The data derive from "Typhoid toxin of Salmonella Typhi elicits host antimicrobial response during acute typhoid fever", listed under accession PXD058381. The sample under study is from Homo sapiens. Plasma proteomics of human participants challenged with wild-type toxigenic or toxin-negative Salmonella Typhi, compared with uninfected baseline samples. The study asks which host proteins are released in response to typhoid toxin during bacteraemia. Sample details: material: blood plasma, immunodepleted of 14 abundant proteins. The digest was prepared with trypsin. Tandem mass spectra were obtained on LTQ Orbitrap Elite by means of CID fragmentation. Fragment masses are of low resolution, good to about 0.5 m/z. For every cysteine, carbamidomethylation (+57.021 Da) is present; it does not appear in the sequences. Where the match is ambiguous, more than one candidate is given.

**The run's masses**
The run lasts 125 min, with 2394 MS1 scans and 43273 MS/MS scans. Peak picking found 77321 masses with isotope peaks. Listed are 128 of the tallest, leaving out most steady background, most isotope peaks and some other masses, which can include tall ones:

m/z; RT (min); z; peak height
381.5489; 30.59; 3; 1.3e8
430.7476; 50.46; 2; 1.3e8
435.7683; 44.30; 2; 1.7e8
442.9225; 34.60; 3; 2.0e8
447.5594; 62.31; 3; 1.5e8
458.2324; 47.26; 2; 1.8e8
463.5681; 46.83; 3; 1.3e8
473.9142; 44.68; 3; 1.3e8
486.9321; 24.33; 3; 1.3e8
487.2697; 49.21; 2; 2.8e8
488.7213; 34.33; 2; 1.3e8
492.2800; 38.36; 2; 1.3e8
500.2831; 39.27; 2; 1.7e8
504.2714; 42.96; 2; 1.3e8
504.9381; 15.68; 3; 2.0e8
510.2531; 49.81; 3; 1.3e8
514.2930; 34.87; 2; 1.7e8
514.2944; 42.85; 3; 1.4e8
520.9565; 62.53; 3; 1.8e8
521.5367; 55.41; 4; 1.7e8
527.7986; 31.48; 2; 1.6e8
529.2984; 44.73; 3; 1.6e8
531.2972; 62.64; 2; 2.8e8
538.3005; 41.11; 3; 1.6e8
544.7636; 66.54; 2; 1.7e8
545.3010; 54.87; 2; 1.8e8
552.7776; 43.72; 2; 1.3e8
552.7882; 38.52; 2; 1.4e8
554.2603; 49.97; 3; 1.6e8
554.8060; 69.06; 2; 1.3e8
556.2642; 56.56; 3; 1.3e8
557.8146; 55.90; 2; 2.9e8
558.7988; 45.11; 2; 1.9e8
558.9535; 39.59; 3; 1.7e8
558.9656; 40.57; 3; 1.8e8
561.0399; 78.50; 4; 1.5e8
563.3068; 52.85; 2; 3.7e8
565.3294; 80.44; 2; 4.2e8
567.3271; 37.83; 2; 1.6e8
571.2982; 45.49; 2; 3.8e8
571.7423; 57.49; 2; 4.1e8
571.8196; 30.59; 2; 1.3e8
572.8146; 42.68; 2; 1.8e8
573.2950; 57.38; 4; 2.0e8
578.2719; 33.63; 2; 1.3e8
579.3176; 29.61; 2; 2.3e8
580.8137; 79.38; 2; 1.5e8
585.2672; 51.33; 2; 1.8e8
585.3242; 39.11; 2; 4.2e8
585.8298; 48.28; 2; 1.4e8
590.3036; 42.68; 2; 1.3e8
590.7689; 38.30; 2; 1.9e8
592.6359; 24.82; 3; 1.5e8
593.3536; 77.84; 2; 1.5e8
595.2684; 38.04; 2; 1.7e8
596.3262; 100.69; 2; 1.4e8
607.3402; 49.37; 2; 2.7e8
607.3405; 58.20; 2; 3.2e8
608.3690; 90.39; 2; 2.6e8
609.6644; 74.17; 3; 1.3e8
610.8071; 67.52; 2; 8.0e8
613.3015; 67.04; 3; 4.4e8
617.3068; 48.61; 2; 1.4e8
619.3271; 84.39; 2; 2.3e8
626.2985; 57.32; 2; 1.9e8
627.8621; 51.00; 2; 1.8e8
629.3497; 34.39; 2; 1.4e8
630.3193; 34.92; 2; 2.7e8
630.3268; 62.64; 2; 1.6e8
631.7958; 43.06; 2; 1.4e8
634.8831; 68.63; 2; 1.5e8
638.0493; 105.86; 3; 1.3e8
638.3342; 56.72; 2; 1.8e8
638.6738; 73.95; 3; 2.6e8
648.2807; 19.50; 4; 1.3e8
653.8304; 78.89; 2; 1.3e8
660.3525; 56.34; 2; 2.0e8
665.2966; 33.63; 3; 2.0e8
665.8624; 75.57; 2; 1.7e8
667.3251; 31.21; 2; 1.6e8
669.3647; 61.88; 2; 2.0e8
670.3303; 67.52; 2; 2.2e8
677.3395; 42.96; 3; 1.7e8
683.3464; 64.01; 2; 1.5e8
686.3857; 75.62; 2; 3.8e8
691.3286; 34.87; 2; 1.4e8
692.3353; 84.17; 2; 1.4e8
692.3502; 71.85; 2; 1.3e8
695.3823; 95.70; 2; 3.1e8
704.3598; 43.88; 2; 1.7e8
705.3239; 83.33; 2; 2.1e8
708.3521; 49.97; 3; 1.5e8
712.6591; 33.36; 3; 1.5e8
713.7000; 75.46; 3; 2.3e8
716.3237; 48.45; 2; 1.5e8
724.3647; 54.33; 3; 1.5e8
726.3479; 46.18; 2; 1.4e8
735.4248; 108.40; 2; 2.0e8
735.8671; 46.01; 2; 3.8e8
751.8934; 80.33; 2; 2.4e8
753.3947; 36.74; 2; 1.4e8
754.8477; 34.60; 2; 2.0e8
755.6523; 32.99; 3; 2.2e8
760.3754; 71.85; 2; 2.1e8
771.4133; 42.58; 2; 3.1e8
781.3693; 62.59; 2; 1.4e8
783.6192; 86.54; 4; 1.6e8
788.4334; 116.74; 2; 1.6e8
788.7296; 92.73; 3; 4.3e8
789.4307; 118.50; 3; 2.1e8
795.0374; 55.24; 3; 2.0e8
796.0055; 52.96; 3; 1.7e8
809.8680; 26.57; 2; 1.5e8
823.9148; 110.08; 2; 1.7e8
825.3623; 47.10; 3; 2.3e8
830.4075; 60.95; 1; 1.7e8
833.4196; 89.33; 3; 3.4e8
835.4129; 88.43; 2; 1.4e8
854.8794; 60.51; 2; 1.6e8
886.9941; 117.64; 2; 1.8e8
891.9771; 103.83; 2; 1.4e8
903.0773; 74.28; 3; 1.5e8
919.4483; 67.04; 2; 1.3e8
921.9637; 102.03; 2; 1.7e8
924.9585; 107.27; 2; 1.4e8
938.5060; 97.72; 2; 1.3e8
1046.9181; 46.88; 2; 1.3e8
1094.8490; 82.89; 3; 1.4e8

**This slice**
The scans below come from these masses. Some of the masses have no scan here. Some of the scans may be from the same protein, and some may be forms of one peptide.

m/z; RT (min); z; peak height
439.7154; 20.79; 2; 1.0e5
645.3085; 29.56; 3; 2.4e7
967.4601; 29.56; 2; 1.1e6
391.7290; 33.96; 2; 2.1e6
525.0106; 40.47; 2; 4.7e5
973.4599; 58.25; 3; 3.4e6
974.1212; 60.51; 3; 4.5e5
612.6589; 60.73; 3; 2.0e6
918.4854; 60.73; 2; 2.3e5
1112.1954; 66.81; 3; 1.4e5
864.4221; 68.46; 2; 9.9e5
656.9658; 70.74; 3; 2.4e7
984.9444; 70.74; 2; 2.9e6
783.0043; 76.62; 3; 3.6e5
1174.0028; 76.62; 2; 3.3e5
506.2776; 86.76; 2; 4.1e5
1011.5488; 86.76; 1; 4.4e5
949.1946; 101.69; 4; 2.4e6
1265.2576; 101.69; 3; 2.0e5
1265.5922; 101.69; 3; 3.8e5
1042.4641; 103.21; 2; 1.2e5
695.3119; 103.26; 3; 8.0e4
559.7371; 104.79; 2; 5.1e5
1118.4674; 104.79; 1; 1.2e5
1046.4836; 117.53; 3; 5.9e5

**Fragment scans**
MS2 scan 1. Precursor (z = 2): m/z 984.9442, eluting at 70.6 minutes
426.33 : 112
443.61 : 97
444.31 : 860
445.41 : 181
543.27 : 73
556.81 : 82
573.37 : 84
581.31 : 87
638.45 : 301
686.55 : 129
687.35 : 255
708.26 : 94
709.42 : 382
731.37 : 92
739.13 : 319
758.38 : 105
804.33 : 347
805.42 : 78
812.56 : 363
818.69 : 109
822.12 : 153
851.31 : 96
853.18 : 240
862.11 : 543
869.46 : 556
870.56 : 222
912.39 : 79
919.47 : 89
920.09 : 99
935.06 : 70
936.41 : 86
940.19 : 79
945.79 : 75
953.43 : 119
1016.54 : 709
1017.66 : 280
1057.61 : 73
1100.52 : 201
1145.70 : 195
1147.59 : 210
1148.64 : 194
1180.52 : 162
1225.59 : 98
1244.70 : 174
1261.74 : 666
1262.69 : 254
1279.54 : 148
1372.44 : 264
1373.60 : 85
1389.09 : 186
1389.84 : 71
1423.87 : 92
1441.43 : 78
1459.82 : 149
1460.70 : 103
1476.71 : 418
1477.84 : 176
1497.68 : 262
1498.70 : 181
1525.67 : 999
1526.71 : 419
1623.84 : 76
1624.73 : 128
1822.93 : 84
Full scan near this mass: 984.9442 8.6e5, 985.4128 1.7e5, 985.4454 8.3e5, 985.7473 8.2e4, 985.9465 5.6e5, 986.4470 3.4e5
Potential peptides:
#1 MDVFSQNMFCAGHPSLK 99%
Annotated peaks: 426.33 (y(4)-H2O or y(8)-H2O^2) | 444.31 (y(4)) | 445.41 (y(4) 13C) | 581.31 (y(5)) | 638.45 (y(6)) | 686.55 (y(12)-H2O^2) | 708.26 (b(6)) | 709.42 (y(7)) | 739.13 (y(13)^2) | 804.33 (b(7)-H2O) | 812.56 (y(14)^2) | 853.18 (y(15)-H2O^2) | 862.11 (y(15)^2) | 869.46 (y(8)) | 870.56 (y(8) 13C) | 912.39 (b(16)^2) | 919.47 (y(16)^2) | 936.41 (b(8)-NH3) | 953.43 (b(8)) | 1016.54 (y(9)) | 1017.66 (y(9) 13C) | 1100.52 (b(9)) | 1147.59 (y(10)) | 1261.74 (y(11)) | 1262.69 (y(11) 13C) | 1389.84 (y(12)) | 1476.71 (y(13)) | 1477.84 (y(13) 13C) | 1497.68 (a(13)) | 1525.67 (b(13)) | 1526.71 (b(13) 13C) | 1623.84 (y(14)) | 1822.93 (b(16))

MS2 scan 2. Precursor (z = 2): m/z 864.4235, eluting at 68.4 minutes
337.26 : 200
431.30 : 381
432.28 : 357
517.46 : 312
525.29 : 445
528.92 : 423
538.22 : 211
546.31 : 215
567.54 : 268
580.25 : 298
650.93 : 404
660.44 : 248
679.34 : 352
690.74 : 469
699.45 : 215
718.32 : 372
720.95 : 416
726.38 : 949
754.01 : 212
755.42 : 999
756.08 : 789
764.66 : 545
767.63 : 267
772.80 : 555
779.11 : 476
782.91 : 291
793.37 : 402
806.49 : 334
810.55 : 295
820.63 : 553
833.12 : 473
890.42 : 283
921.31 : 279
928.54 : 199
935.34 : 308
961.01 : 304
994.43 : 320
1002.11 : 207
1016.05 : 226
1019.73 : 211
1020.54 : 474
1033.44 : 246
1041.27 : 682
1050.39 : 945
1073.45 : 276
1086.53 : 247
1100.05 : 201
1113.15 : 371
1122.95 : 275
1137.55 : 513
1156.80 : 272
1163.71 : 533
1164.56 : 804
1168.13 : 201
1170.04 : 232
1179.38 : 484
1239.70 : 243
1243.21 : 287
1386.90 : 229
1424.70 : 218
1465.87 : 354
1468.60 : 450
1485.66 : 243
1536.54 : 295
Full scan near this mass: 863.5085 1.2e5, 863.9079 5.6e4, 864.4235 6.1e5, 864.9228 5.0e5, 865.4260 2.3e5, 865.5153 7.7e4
Potential peptides:
#1 AELGGHLDQQVEEFR 99%
Annotated peaks: 580.25 (y(4)) | 650.93 (y(10)^2) | 660.44 (b(7)-H2O) | 679.34 (y(5)) | 764.66 (y(13)^2) | 793.37 (b(8)) | 921.31 (b(9)) | 935.34 (y(7)) | 1033.44 (y(8)-NH3) | 1050.39 (y(8)) | 1163.71 (y(9)) | 1536.54 (b(14)-NH3)

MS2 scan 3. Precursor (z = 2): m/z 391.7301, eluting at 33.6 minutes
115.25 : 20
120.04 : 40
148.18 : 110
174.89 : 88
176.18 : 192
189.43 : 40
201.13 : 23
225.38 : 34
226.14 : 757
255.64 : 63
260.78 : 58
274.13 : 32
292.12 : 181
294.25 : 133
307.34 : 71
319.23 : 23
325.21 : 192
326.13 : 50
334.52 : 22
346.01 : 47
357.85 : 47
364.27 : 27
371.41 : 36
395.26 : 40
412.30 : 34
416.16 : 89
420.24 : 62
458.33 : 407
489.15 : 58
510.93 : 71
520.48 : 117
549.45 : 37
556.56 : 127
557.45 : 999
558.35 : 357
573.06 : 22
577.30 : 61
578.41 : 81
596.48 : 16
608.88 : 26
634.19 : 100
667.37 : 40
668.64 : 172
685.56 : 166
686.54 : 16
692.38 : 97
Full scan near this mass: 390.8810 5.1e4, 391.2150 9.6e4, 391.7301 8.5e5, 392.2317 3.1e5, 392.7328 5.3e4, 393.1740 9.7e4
Potential peptides:
#1 PQVSPVR 99%
Annotated peaks: 174.89 (y(1)) | 226.14 (b(2)) | 274.13 (y(2)) | 307.34 (b(3)-H2O) | 325.21 (b(3)) | 371.41 (y(3)) | 395.26 (b(4)-NH3) | 412.30 (b(4)) | 458.33 (y(4)) | 557.45 (y(5)) | 558.35 (y(5) 13C) | 667.37 (y(6)-H2O) | 685.56 (y(6)) | 686.54 (y(6) 13C)

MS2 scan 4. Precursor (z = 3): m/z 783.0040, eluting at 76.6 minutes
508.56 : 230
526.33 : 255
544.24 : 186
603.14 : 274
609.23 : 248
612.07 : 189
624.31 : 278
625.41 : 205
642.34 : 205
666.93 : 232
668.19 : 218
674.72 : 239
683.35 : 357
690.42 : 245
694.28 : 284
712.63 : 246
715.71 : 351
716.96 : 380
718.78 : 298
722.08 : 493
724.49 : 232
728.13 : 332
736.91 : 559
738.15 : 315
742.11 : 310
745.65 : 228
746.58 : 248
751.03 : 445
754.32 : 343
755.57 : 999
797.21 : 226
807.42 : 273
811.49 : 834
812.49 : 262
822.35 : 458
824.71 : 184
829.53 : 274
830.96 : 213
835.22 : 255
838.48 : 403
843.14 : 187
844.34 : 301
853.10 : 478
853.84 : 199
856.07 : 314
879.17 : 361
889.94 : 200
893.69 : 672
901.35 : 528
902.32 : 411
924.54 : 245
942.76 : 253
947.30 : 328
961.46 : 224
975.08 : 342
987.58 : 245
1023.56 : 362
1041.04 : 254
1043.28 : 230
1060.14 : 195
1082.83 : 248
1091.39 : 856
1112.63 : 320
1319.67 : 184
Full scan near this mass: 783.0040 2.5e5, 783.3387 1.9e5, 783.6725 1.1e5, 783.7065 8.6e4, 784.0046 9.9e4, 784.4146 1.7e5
Potential peptides:
#1 SHSTQTLTCNSDGEWVYNTF 99%
Annotated peaks: 544.24 (y(4)) | 609.23 (b(11)^2) | 624.31 (b(6)-H2O) | 642.34 (b(6)) | 666.93 (b(12)^2) | 755.57 (b(7)) | 829.53 (y(6)) | 853.10 (b(15)^2) | 1041.04 (b(18)^2) | 1091.39 (b(19)^2)

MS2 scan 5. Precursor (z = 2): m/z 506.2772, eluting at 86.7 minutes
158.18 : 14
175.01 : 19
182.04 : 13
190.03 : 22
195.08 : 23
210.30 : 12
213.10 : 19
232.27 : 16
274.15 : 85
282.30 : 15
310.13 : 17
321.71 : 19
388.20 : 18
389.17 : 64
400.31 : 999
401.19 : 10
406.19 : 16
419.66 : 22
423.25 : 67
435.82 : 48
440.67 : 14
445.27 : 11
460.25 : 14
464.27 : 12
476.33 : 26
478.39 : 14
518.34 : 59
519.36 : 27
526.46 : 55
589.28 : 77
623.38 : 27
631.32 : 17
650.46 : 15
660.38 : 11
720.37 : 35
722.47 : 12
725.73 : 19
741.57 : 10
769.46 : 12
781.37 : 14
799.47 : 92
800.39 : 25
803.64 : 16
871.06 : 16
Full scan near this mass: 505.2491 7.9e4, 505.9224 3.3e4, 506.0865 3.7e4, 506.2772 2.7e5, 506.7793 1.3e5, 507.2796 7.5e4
Potential peptides:
#1 [+27.9949]-LAPLAEDVR 85%
Annotated peaks: 195.08 (b(2)-H2O) | 274.15 (y(2)) | 389.17 (y(3)) | 400.31 (y(7)^2) | 423.25 (b(4)) | 435.82 (y(8)^2) | 476.33 (b(5)-H2O) | 518.34 (y(4)) | 519.36 (y(4) 13C) | 589.28 (y(5)) | 623.38 (b(6)) | 720.37 (b(7)-H2O) | 799.47 (y(7)) | 800.39 (y(7) 13C)

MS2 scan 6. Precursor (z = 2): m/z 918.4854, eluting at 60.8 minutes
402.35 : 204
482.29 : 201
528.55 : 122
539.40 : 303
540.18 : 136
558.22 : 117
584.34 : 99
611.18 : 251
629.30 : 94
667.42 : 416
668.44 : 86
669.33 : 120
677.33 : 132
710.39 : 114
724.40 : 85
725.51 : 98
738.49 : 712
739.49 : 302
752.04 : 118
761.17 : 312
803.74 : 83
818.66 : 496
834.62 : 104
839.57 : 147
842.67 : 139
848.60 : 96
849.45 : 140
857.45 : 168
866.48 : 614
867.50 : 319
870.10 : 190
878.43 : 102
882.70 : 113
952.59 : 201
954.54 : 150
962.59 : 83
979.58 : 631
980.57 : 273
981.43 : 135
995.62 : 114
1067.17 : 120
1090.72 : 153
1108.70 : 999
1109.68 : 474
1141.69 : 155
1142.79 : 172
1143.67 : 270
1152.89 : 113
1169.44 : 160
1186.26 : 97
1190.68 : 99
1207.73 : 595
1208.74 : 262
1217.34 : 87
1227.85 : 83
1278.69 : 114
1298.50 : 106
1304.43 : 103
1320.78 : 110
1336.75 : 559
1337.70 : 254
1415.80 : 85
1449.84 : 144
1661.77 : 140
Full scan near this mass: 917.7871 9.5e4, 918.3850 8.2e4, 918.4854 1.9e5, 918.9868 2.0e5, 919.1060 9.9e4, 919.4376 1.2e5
Potential peptides:
#1 TVN[+0.9840]ALEVELQAQHNLR 95%
Annotated peaks: 402.35 (y(3)) | 482.29 (b(5)-H2O) | 539.40 (y(4)) | 629.30 (b(6)) | 667.42 (y(5)) | 668.44 (y(5) 13C) | 710.39 (b(7)-H2O) | 725.51 (y(12)^2) | 738.49 (y(6)) | 739.49 (y(6) 13C) | 761.17 (y(13)^2) | 818.66 (y(14)^2) | 849.45 (y(7)-NH3) | 857.45 (b(8)) | 866.48 (y(7)) | 867.50 (y(7) 13C) | 952.59 (b(9)-H2O) | 962.59 (y(8)-NH3) | 979.58 (y(8)) | 980.57 (y(8) 13C) | 1108.70 (y(9)) | 1109.68 (y(9) 13C) | 1141.69 (a(11)) | 1190.68 (y(10)-NH3) | 1207.73 (y(10)) | 1208.74 (y(10) 13C) | 1336.75 (y(11)) | 1337.70 (y(11) 13C) | 1449.84 (y(12)) | 1661.77 (b(15))

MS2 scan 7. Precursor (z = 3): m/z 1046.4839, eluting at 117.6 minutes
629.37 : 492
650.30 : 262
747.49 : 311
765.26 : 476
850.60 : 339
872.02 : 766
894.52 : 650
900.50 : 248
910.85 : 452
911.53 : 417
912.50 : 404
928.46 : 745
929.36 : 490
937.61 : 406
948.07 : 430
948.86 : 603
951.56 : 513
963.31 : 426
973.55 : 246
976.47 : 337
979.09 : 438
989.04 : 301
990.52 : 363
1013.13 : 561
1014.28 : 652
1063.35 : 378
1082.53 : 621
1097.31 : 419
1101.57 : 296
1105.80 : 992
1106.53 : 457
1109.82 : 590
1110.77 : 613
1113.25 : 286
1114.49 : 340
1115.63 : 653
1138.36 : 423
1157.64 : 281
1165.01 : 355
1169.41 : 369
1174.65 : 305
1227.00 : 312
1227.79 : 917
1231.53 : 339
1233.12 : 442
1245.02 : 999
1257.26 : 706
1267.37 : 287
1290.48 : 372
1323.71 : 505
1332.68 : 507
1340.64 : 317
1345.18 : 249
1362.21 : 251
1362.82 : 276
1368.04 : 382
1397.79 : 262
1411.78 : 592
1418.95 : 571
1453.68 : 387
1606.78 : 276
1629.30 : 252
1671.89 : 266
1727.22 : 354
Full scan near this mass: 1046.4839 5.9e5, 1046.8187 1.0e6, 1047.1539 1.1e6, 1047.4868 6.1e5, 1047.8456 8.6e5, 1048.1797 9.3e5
Potential peptides:
#1 QSVGNEAEIWLGLNDMAAEGTWVDM[+15.9949]TGAR 85%
Annotated peaks: 765.26 (y(7)) | 900.50 (a(9)) | 928.46 (b(9)) | 929.36 (b(9) 13C) | 951.56 (y(8)) | 1105.80 (y(20)^2) | 1109.82 (y(10)) | 1114.49 (b(10)) | 1227.00 (y(22)^2) | 1227.79 (b(11)) | 1362.82 (y(13)-H2O) | 1368.04 (b(25)^2) | 1397.79 (b(13))

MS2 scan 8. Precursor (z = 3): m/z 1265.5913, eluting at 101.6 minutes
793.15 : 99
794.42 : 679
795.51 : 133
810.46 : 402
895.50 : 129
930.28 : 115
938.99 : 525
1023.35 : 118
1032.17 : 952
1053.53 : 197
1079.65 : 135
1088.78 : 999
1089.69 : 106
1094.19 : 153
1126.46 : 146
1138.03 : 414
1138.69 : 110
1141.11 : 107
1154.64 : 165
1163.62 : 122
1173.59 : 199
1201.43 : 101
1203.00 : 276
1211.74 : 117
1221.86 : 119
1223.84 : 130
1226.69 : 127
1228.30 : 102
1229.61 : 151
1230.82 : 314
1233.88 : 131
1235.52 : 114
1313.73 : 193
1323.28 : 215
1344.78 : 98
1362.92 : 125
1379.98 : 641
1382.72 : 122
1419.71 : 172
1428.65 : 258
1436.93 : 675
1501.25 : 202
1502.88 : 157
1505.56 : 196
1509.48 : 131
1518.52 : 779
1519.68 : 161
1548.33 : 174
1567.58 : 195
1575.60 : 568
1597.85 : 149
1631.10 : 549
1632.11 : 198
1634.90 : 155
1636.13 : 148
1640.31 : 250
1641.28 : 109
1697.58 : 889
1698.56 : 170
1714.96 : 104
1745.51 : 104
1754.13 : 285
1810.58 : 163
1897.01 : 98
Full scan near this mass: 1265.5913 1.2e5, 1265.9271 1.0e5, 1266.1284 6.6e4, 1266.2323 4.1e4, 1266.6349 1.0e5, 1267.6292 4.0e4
Potential peptides:
#1 GMVLDENYNNLANAVISVSGINHDVTSGDHGDYFR selected as M+1 40%
#2 GMVLDENYNNLAN[+0.9840]AVISVSGINHDVTSGDHGDYFR 25%
#3 GMVLDENYNN[+0.9840]LANAVISVSGINHDVTSGDHGDYFR 10%
#4 GMVLDENYN[+0.9840]NLANAVISVSGINHDVTSGDHGDYFR 5%
Annotated peaks under the best match: 794.42 (y(6)) | 795.51 (y(6) 13C) | 810.46 (y(14)^2) | 895.50 (y(16)^2) | 938.99 (y(17)^2) | 1032.17 (y(19)^2) | 1053.53 (y(9)) | 1088.78 (y(20)^2) | 1138.03 (y(21)^2) | 1154.64 (y(10)) | 1173.59 (y(22)^2) | 1230.82 (y(23)^2) | 1235.52 (y(11)-H2O or a(11)) | 1379.98 (y(26)^2) | 1436.93 (y(27)^2) | 1505.56 (y(13)) | 1518.52 (y(28)^2) | 1575.60 (y(29)^2) | 1597.85 (b(31)^2) | 1697.58 (y(31)^2) | 1754.13 (y(32)^2) | 1810.58 (b(34)^2)

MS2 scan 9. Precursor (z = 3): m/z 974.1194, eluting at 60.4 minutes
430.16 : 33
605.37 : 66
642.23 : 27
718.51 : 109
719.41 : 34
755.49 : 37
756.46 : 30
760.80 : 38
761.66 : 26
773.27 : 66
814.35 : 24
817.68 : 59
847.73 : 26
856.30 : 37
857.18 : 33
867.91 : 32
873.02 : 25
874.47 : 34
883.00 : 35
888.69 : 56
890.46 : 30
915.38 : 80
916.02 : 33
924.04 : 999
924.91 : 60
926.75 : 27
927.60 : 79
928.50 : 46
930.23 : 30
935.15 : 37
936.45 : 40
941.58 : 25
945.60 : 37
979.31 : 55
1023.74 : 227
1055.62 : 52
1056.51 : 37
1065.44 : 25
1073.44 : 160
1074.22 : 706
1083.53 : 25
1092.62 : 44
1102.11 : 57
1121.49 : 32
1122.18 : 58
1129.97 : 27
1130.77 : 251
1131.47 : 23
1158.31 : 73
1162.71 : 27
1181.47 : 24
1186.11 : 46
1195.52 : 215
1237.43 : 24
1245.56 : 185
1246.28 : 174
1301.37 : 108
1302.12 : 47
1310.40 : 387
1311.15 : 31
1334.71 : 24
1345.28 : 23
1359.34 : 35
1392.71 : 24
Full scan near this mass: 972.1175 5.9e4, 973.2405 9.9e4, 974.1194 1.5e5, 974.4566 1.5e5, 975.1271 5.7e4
Potential peptides:
#1 NWETEITAQPDGGKTENCAVLSGAAN[+0.9840]GK selected as M+1 90%
Annotated peaks: 430.16 (b(3)) | 605.37 (y(7)) | 718.51 (y(8)) | 719.41 (y(8) 13C) | 817.68 (y(9)) | 874.47 (b(7)) | 888.69 (y(10)) | 924.04 (y(19)^2) | 945.60 (b(8)) | 1023.74 (y(21)^2) | 1055.62 (b(9)-H2O) | 1073.44 (b(9)) | 1074.22 (y(22)^2) | 1130.77 (y(23)^2) | 1158.31 (b(21)^2) | 1162.71 (y(12)) | 1195.52 (y(24)^2) | 1245.56 (y(25)^2) | 1301.37 (b(25)^2 or y(26)-H2O^2) | 1310.40 (y(26)^2) | 1392.71 (y(14))

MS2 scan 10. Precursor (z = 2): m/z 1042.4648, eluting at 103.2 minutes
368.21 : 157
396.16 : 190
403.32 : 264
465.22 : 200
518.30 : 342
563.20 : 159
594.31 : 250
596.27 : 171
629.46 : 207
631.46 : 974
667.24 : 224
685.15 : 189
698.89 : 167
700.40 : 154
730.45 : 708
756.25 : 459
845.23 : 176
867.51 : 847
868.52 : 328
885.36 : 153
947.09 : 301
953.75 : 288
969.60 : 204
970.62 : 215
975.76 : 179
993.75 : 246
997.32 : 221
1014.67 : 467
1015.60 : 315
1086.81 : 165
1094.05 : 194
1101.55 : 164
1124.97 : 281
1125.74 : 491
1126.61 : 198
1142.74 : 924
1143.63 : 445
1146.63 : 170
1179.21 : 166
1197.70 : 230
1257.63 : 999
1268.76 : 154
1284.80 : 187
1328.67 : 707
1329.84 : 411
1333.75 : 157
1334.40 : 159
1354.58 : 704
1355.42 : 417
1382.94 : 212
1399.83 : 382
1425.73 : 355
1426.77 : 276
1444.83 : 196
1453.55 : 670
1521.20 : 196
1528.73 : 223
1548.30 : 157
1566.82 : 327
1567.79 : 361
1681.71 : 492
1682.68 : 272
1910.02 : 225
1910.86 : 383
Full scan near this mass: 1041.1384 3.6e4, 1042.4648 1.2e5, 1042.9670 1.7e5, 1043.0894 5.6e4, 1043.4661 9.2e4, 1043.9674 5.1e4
Potential peptides:
#1 [+27.9949]-YGFCEAADQFHVLDEVR 85%
Annotated peaks: 368.21 (a(3)) | 396.16 (b(3)) | 403.32 (y(3)) | 518.30 (y(4)) | 629.46 (y(10)^2) | 631.46 (y(5)) | 667.24 (b(5)-H2O) | 685.15 (b(5)) | 700.40 (y(12)^2) | 730.45 (y(6)) | 756.25 (b(6)) | 845.23 (y(14)^2) | 867.51 (y(7)) | 868.52 (y(7) 13C) | 947.09 (y(16)^2) | 1014.67 (y(8)) | 1015.60 (y(8) 13C) | 1142.74 (y(9)) | 1143.63 (y(9) 13C) | 1257.63 (y(10)) | 1328.67 (y(11)) | 1329.84 (y(11) 13C) | 1354.58 (b(11)) | 1355.42 (b(11) 13C) | 1399.83 (y(12)) | 1453.55 (b(12)) | 1528.73 (y(13)) | 1566.82 (b(13)) | 1567.79 (b(13) 13C) | 1681.71 (b(14)) | 1682.68 (b(14) 13C)

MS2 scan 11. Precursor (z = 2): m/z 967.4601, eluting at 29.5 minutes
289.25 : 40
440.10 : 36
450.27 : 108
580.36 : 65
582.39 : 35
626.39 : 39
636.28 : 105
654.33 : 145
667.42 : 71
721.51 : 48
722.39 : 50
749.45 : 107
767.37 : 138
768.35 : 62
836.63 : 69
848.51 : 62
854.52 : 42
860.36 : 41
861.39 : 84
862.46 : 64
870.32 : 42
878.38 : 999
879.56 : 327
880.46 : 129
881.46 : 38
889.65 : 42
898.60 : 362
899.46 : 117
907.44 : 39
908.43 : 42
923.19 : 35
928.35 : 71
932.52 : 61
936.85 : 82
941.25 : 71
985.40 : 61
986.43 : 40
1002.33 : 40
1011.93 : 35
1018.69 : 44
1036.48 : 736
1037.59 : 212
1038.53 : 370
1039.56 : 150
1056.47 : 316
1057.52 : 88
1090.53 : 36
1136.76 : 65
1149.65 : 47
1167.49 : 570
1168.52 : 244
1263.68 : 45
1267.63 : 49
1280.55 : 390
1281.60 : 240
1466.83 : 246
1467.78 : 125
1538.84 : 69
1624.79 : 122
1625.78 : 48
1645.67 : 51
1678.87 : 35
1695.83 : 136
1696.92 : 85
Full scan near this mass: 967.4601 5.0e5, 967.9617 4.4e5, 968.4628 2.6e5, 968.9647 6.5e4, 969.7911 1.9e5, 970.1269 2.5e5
Potential peptides:
#1 HTASAWLMSAPNSGPHNR 99%
Annotated peaks: 289.25 (y(2)) | 450.27 (b(5)-H2O) | 580.36 (y(5)) | 626.39 (a(6)) | 636.28 (b(6)-H2O) | 654.33 (b(6)) | 667.42 (y(6)) | 749.45 (b(7)-H2O) | 767.37 (b(7)) | 768.35 (b(7) 13C) | 848.51 (y(16)^2) | 860.36 (y(8)-H2O) | 861.39 (y(8)-NH3) | 870.32 (a(8)) | 878.38 (y(8)) | 879.56 (y(8) 13C) | 932.52 (y(9)-NH3) | 985.40 (b(9)) | 986.43 (b(9) 13C) | 1036.48 (y(10)) | 1037.59 (y(10) 13C) | 1038.53 (b(10)-H2O) | 1039.56 (b(10)-H2O 13C) | 1056.47 (b(10)) | 1057.52 (b(10) 13C) | 1149.65 (y(11)-H2O) | 1167.49 (y(11)) | 1168.52 (y(11) 13C) | 1263.68 (y(12)-NH3) | 1267.63 (b(12)) | 1280.55 (y(12)) | 1281.60 (y(12) 13C) | 1466.83 (y(13)) | 1467.78 (y(13) 13C) | 1624.79 (y(15)) | 1625.78 (y(15) 13C) | 1645.67 (b(16)) | 1678.87 (y(16)-NH3) | 1695.83 (y(16)) | 1696.92 (y(16) 13C)

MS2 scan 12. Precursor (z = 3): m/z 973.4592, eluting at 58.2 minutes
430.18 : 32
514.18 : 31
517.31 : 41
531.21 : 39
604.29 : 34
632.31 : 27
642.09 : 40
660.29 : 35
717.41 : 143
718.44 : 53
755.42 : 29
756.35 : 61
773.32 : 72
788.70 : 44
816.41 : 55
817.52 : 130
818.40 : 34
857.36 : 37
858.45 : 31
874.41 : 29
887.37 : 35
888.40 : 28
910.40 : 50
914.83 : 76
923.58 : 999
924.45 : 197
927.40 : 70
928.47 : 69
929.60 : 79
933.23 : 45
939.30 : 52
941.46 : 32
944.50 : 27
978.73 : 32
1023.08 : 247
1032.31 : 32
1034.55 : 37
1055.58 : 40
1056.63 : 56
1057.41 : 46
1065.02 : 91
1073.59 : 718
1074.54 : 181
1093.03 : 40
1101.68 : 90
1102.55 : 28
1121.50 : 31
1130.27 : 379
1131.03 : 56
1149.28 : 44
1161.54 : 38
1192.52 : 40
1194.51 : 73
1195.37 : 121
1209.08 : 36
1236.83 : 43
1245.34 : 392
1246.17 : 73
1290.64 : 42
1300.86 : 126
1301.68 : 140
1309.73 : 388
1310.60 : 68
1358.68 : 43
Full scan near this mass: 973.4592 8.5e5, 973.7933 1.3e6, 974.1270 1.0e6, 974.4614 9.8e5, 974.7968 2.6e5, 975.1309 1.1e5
Potential peptides:
#1 NWETEITAQPDGGKTENCAVLSGAANGK 99%
Annotated peaks: 430.18 (b(3)) | 514.18 (b(4)-NH3) | 517.31 (y(6)) | 531.21 (b(4)) | 604.29 (y(7)) | 660.29 (b(5)) | 717.41 (y(8)) | 718.44 (y(8) 13C) | 773.32 (b(6)) | 816.41 (y(9)) | 817.52 (y(17)^2) | 857.36 (b(7)-NH3) | 874.41 (b(7)) | 887.37 (y(10)) | 923.58 (y(19)^2) | 1023.08 (y(21)^2) | 1055.58 (b(9)-H2O) | 1073.59 (b(9) or y(22)^2) | 1101.68 (b(20)^2) | 1130.27 (y(23)^2) | 1161.54 (y(12)) | 1245.34 (y(25)^2) | 1290.64 (y(13)) | 1300.86 (y(26)-H2O^2 or b(25)^2) | 1309.73 (y(26)^2)

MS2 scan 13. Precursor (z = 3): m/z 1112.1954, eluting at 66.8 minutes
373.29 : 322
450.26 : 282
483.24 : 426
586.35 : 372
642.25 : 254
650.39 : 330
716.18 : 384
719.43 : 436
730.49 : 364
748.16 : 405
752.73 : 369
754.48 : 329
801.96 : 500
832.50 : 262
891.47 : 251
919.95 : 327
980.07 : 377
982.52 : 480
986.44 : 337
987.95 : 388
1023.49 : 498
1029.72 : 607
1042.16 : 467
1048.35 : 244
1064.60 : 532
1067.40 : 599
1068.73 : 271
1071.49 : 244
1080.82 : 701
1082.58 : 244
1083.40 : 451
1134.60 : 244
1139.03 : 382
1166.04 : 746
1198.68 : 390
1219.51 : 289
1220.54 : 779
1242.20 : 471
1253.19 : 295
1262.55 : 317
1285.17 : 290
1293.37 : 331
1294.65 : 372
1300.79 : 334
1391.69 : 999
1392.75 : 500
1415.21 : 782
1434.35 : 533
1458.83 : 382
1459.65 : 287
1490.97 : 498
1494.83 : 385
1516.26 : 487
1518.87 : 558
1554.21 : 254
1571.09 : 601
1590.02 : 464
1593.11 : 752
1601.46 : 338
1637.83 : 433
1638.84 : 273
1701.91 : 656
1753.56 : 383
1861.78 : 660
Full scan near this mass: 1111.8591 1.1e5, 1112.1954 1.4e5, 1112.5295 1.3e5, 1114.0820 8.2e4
Potential peptides:
#1 AEISFEDRKDGSCGVAYVVQEPGDYEVSVK selected as M+1 45%
Annotated peaks: 832.50 (b(23)^3) | 891.47 (y(16)^2) | 919.95 (y(17)^2) | 1082.58 (y(29)-H2O^3 or y(29)-NH3^3) | 1219.51 (b(22)^2)

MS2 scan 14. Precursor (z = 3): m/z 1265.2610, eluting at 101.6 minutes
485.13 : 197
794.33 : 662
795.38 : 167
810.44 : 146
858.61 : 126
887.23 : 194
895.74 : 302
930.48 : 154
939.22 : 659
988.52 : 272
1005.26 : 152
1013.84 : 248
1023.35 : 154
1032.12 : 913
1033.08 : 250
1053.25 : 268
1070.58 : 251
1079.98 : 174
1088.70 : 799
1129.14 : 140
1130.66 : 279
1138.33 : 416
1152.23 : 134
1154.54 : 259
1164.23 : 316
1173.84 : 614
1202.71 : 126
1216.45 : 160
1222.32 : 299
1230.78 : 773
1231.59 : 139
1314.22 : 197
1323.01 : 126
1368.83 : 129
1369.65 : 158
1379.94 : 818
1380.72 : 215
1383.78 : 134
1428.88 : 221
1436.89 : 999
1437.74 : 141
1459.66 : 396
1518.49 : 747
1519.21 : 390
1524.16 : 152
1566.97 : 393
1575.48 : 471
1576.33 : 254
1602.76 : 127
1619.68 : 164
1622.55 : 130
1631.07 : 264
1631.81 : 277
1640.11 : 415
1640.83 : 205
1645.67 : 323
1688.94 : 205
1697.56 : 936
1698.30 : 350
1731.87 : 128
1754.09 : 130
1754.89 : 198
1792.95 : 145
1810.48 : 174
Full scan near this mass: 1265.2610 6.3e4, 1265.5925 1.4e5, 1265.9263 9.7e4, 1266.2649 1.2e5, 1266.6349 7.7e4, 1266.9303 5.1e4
Potential peptides:
#1 GMVLDENYNNLANAVISVSGINHDVTSGDHGDYFR 99%
Annotated peaks: 485.13 (y(3)) | 794.33 (y(6)) | 795.38 (y(6) 13C) | 810.44 (y(14)^2) | 939.22 (y(17)^2) | 988.52 (y(18)^2) | 1032.12 (y(19)^2) | 1053.25 (y(9)) | 1088.70 (y(20)^2) | 1129.14 (y(21)-H2O^2) | 1138.33 (y(21)^2) | 1154.54 (y(10)) | 1173.84 (y(22)^2) | 1202.71 (y(33)^3) | 1230.78 (y(23)^2) | 1323.01 (y(25)^2) | 1379.94 (y(26)^2) | 1436.89 (y(27)^2) | 1518.49 (y(28)^2) | 1575.48 (y(29)^2) | 1619.68 (y(14)) | 1640.11 (y(30)^2) | 1697.56 (y(31)^2) | 1731.87 (b(16)) | 1754.09 (y(32)^2) | 1810.48 (b(34)^2)

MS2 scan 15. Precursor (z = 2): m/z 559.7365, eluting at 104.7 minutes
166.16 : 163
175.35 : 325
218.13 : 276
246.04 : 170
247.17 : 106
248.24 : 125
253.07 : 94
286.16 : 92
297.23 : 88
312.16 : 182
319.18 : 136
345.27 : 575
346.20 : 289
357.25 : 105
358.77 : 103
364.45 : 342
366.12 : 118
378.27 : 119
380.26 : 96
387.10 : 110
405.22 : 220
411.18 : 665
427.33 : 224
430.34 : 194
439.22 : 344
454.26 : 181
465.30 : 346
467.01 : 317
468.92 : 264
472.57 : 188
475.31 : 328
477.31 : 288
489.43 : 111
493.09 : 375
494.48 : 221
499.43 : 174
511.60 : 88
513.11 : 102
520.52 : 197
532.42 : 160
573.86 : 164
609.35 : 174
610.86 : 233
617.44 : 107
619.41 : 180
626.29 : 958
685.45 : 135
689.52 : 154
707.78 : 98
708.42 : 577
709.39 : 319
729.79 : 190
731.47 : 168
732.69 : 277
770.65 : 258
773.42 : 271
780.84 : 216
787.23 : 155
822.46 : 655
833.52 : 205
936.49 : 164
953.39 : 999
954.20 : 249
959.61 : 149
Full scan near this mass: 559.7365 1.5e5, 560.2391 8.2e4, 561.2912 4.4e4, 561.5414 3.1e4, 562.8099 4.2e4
Compared with scan 1, the neutral mass is about 850.42 Da lighter. Shared peaks include scan 1's b(6) and b(8). Shifted by that mass: that scan's y(9) to 166.16 (y(1) here), y(10) to 297.23 (y(2) here), y(11) to 411.18 (y(3) here), y(13) to 626.29 (y(5) here), y(14) to 773.42 (y(6) here).
Potential peptides:
#1 MDVFSQNMF 99%
Annotated peaks: 166.16 (y(1)) | 297.23 (y(2)) | 346.20 (b(3)) | 411.18 (y(3)) | 626.29 (y(5)) | 708.42 (b(6)) | 709.39 (b(6) 13C) | 773.42 (y(6)) | 822.46 (b(7)) | 953.39 (b(8)) | 954.20 (b(8) 13C)

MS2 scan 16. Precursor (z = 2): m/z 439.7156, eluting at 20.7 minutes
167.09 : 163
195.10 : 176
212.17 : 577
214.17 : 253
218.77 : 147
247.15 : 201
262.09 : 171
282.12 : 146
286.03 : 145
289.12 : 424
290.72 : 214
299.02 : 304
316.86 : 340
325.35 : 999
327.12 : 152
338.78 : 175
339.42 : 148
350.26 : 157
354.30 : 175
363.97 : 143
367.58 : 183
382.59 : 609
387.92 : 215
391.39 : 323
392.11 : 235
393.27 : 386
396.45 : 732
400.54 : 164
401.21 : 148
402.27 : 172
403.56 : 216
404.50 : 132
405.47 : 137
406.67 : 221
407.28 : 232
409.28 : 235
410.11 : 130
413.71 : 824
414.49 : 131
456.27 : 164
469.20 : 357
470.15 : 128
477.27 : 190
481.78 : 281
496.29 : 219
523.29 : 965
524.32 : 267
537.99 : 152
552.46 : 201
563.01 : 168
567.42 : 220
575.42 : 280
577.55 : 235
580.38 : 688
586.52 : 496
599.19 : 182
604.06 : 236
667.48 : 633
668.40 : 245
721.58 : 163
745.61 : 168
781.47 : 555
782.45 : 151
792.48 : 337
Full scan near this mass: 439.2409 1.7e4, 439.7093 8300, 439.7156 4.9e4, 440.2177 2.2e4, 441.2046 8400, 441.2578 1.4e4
Against scan 11, this peptide measures about 1055.49 Da lighter. Recurring here: that scan's y(2), y(5) and y(6). Moved by the same mass: that scan's b(12) to 212.17 (b(2) here).
Potential peptides:
#1 PNSGPHNR 98%
Annotated peaks: 195.10 (b(2)-NH3) | 212.17 (b(2)) | 282.12 (b(3)-NH3) | 289.12 (y(2)) | 290.72 (y(5)^2) | 391.39 (y(7)^2) | 409.28 (y(3)-NH3) | 523.29 (y(4)) | 524.32 (y(4) 13C) | 580.38 (y(5)) | 667.48 (y(6)) | 668.40 (y(6) 13C) | 781.47 (y(7)) | 782.45 (y(7) 13C)

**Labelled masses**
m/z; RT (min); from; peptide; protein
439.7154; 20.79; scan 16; PNSGPHNR; PGLYRP2
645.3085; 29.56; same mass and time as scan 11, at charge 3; HTASAWLMSAPNSGPHNR; PGLYRP2
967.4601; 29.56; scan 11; HTASAWLMSAPNSGPHNR; PGLYRP2
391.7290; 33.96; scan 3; PQVSPVR; CPN1
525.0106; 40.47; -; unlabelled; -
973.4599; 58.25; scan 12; NWETEITAQPDGGKTENCAVLSGAANGK; CLEC3B
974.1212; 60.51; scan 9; NWETEITAQPDGGKTENCAVLSGAAN[+0.9840]GK selected as M+1; CLEC3B
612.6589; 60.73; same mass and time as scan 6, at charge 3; TVN[+0.9840]ALEVELQAQHNLR; -
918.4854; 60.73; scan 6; TVN[+0.9840]ALEVELQAQHNLR; -
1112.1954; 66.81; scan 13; AEISFEDRKDGSCGVAYVVQEPGDYEVSVK selected as M+1 (only a guess); FLNA, if the peptide is right
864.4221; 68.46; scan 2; AELGGHLDQQVEEFR; APOA4
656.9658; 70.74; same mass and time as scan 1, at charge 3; MDVFSQNMFCAGHPSLK; C1R
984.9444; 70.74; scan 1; MDVFSQNMFCAGHPSLK; C1R
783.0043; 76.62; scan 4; SHSTQTLTCNSDGEWVYNTF; C4BPA
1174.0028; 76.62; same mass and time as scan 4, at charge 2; SHSTQTLTCNSDGEWVYNTF; C4BPA
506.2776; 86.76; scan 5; [+27.9949]-LAPLAEDVR; APOA4
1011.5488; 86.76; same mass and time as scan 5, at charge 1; [+27.9949]-LAPLAEDVR; APOA4
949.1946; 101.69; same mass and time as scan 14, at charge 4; GMVLDENYNNLANAVISVSGINHDVTSGDHGDYFR; CPN1
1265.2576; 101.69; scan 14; GMVLDENYNNLANAVISVSGINHDVTSGDHGDYFR; CPN1
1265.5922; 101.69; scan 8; GMVLDENYNNLANAVISVSGINHDVTSGDHGDYFR selected as M+1 (modification uncertain); CPN1
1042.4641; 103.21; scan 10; [+27.9949]-YGFCEAADQFHVLDEVR; C8G
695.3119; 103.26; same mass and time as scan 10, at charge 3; [+27.9949]-YGFCEAADQFHVLDEVR; C8G
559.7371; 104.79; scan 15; MDVFSQNMF; C1R
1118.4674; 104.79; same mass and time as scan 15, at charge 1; MDVFSQNMF; C1R
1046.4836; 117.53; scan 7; QSVGNEAEIWLGLNDMAAEGTWVDM[+15.9949]TGAR; CLEC3B

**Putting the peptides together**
- Scans 1 and 15: 2 peptides of Complement C1r subcomponent (C1R, P00736). These scans cover residues 630-646 of its 705 residues.
- Scans 2 and 5: 2 peptides of Apolipoprotein A-IV (APOA4, P06727). These scans cover residues 267-275 and 290-304 of its 396 residues.
- Scans 3, 8 and 14: 2 peptides of Carboxypeptidase N catalytic chain (CPN1, P15169). These scans cover residues 344-378 and 420-426 of its 458 residues.
- Scans 7, 9 and 12: 2 peptides of Tetranectin (CLEC3B, P05452). These scans cover residues 123-151 and 156-183 of its 202 residues.
- Scans 11 and 16: 2 peptides of N-acetylmuramoyl-L-alanine amidase (PGLYRP2, Q96PD5). These scans cover residues 48-65 of its 576 residues.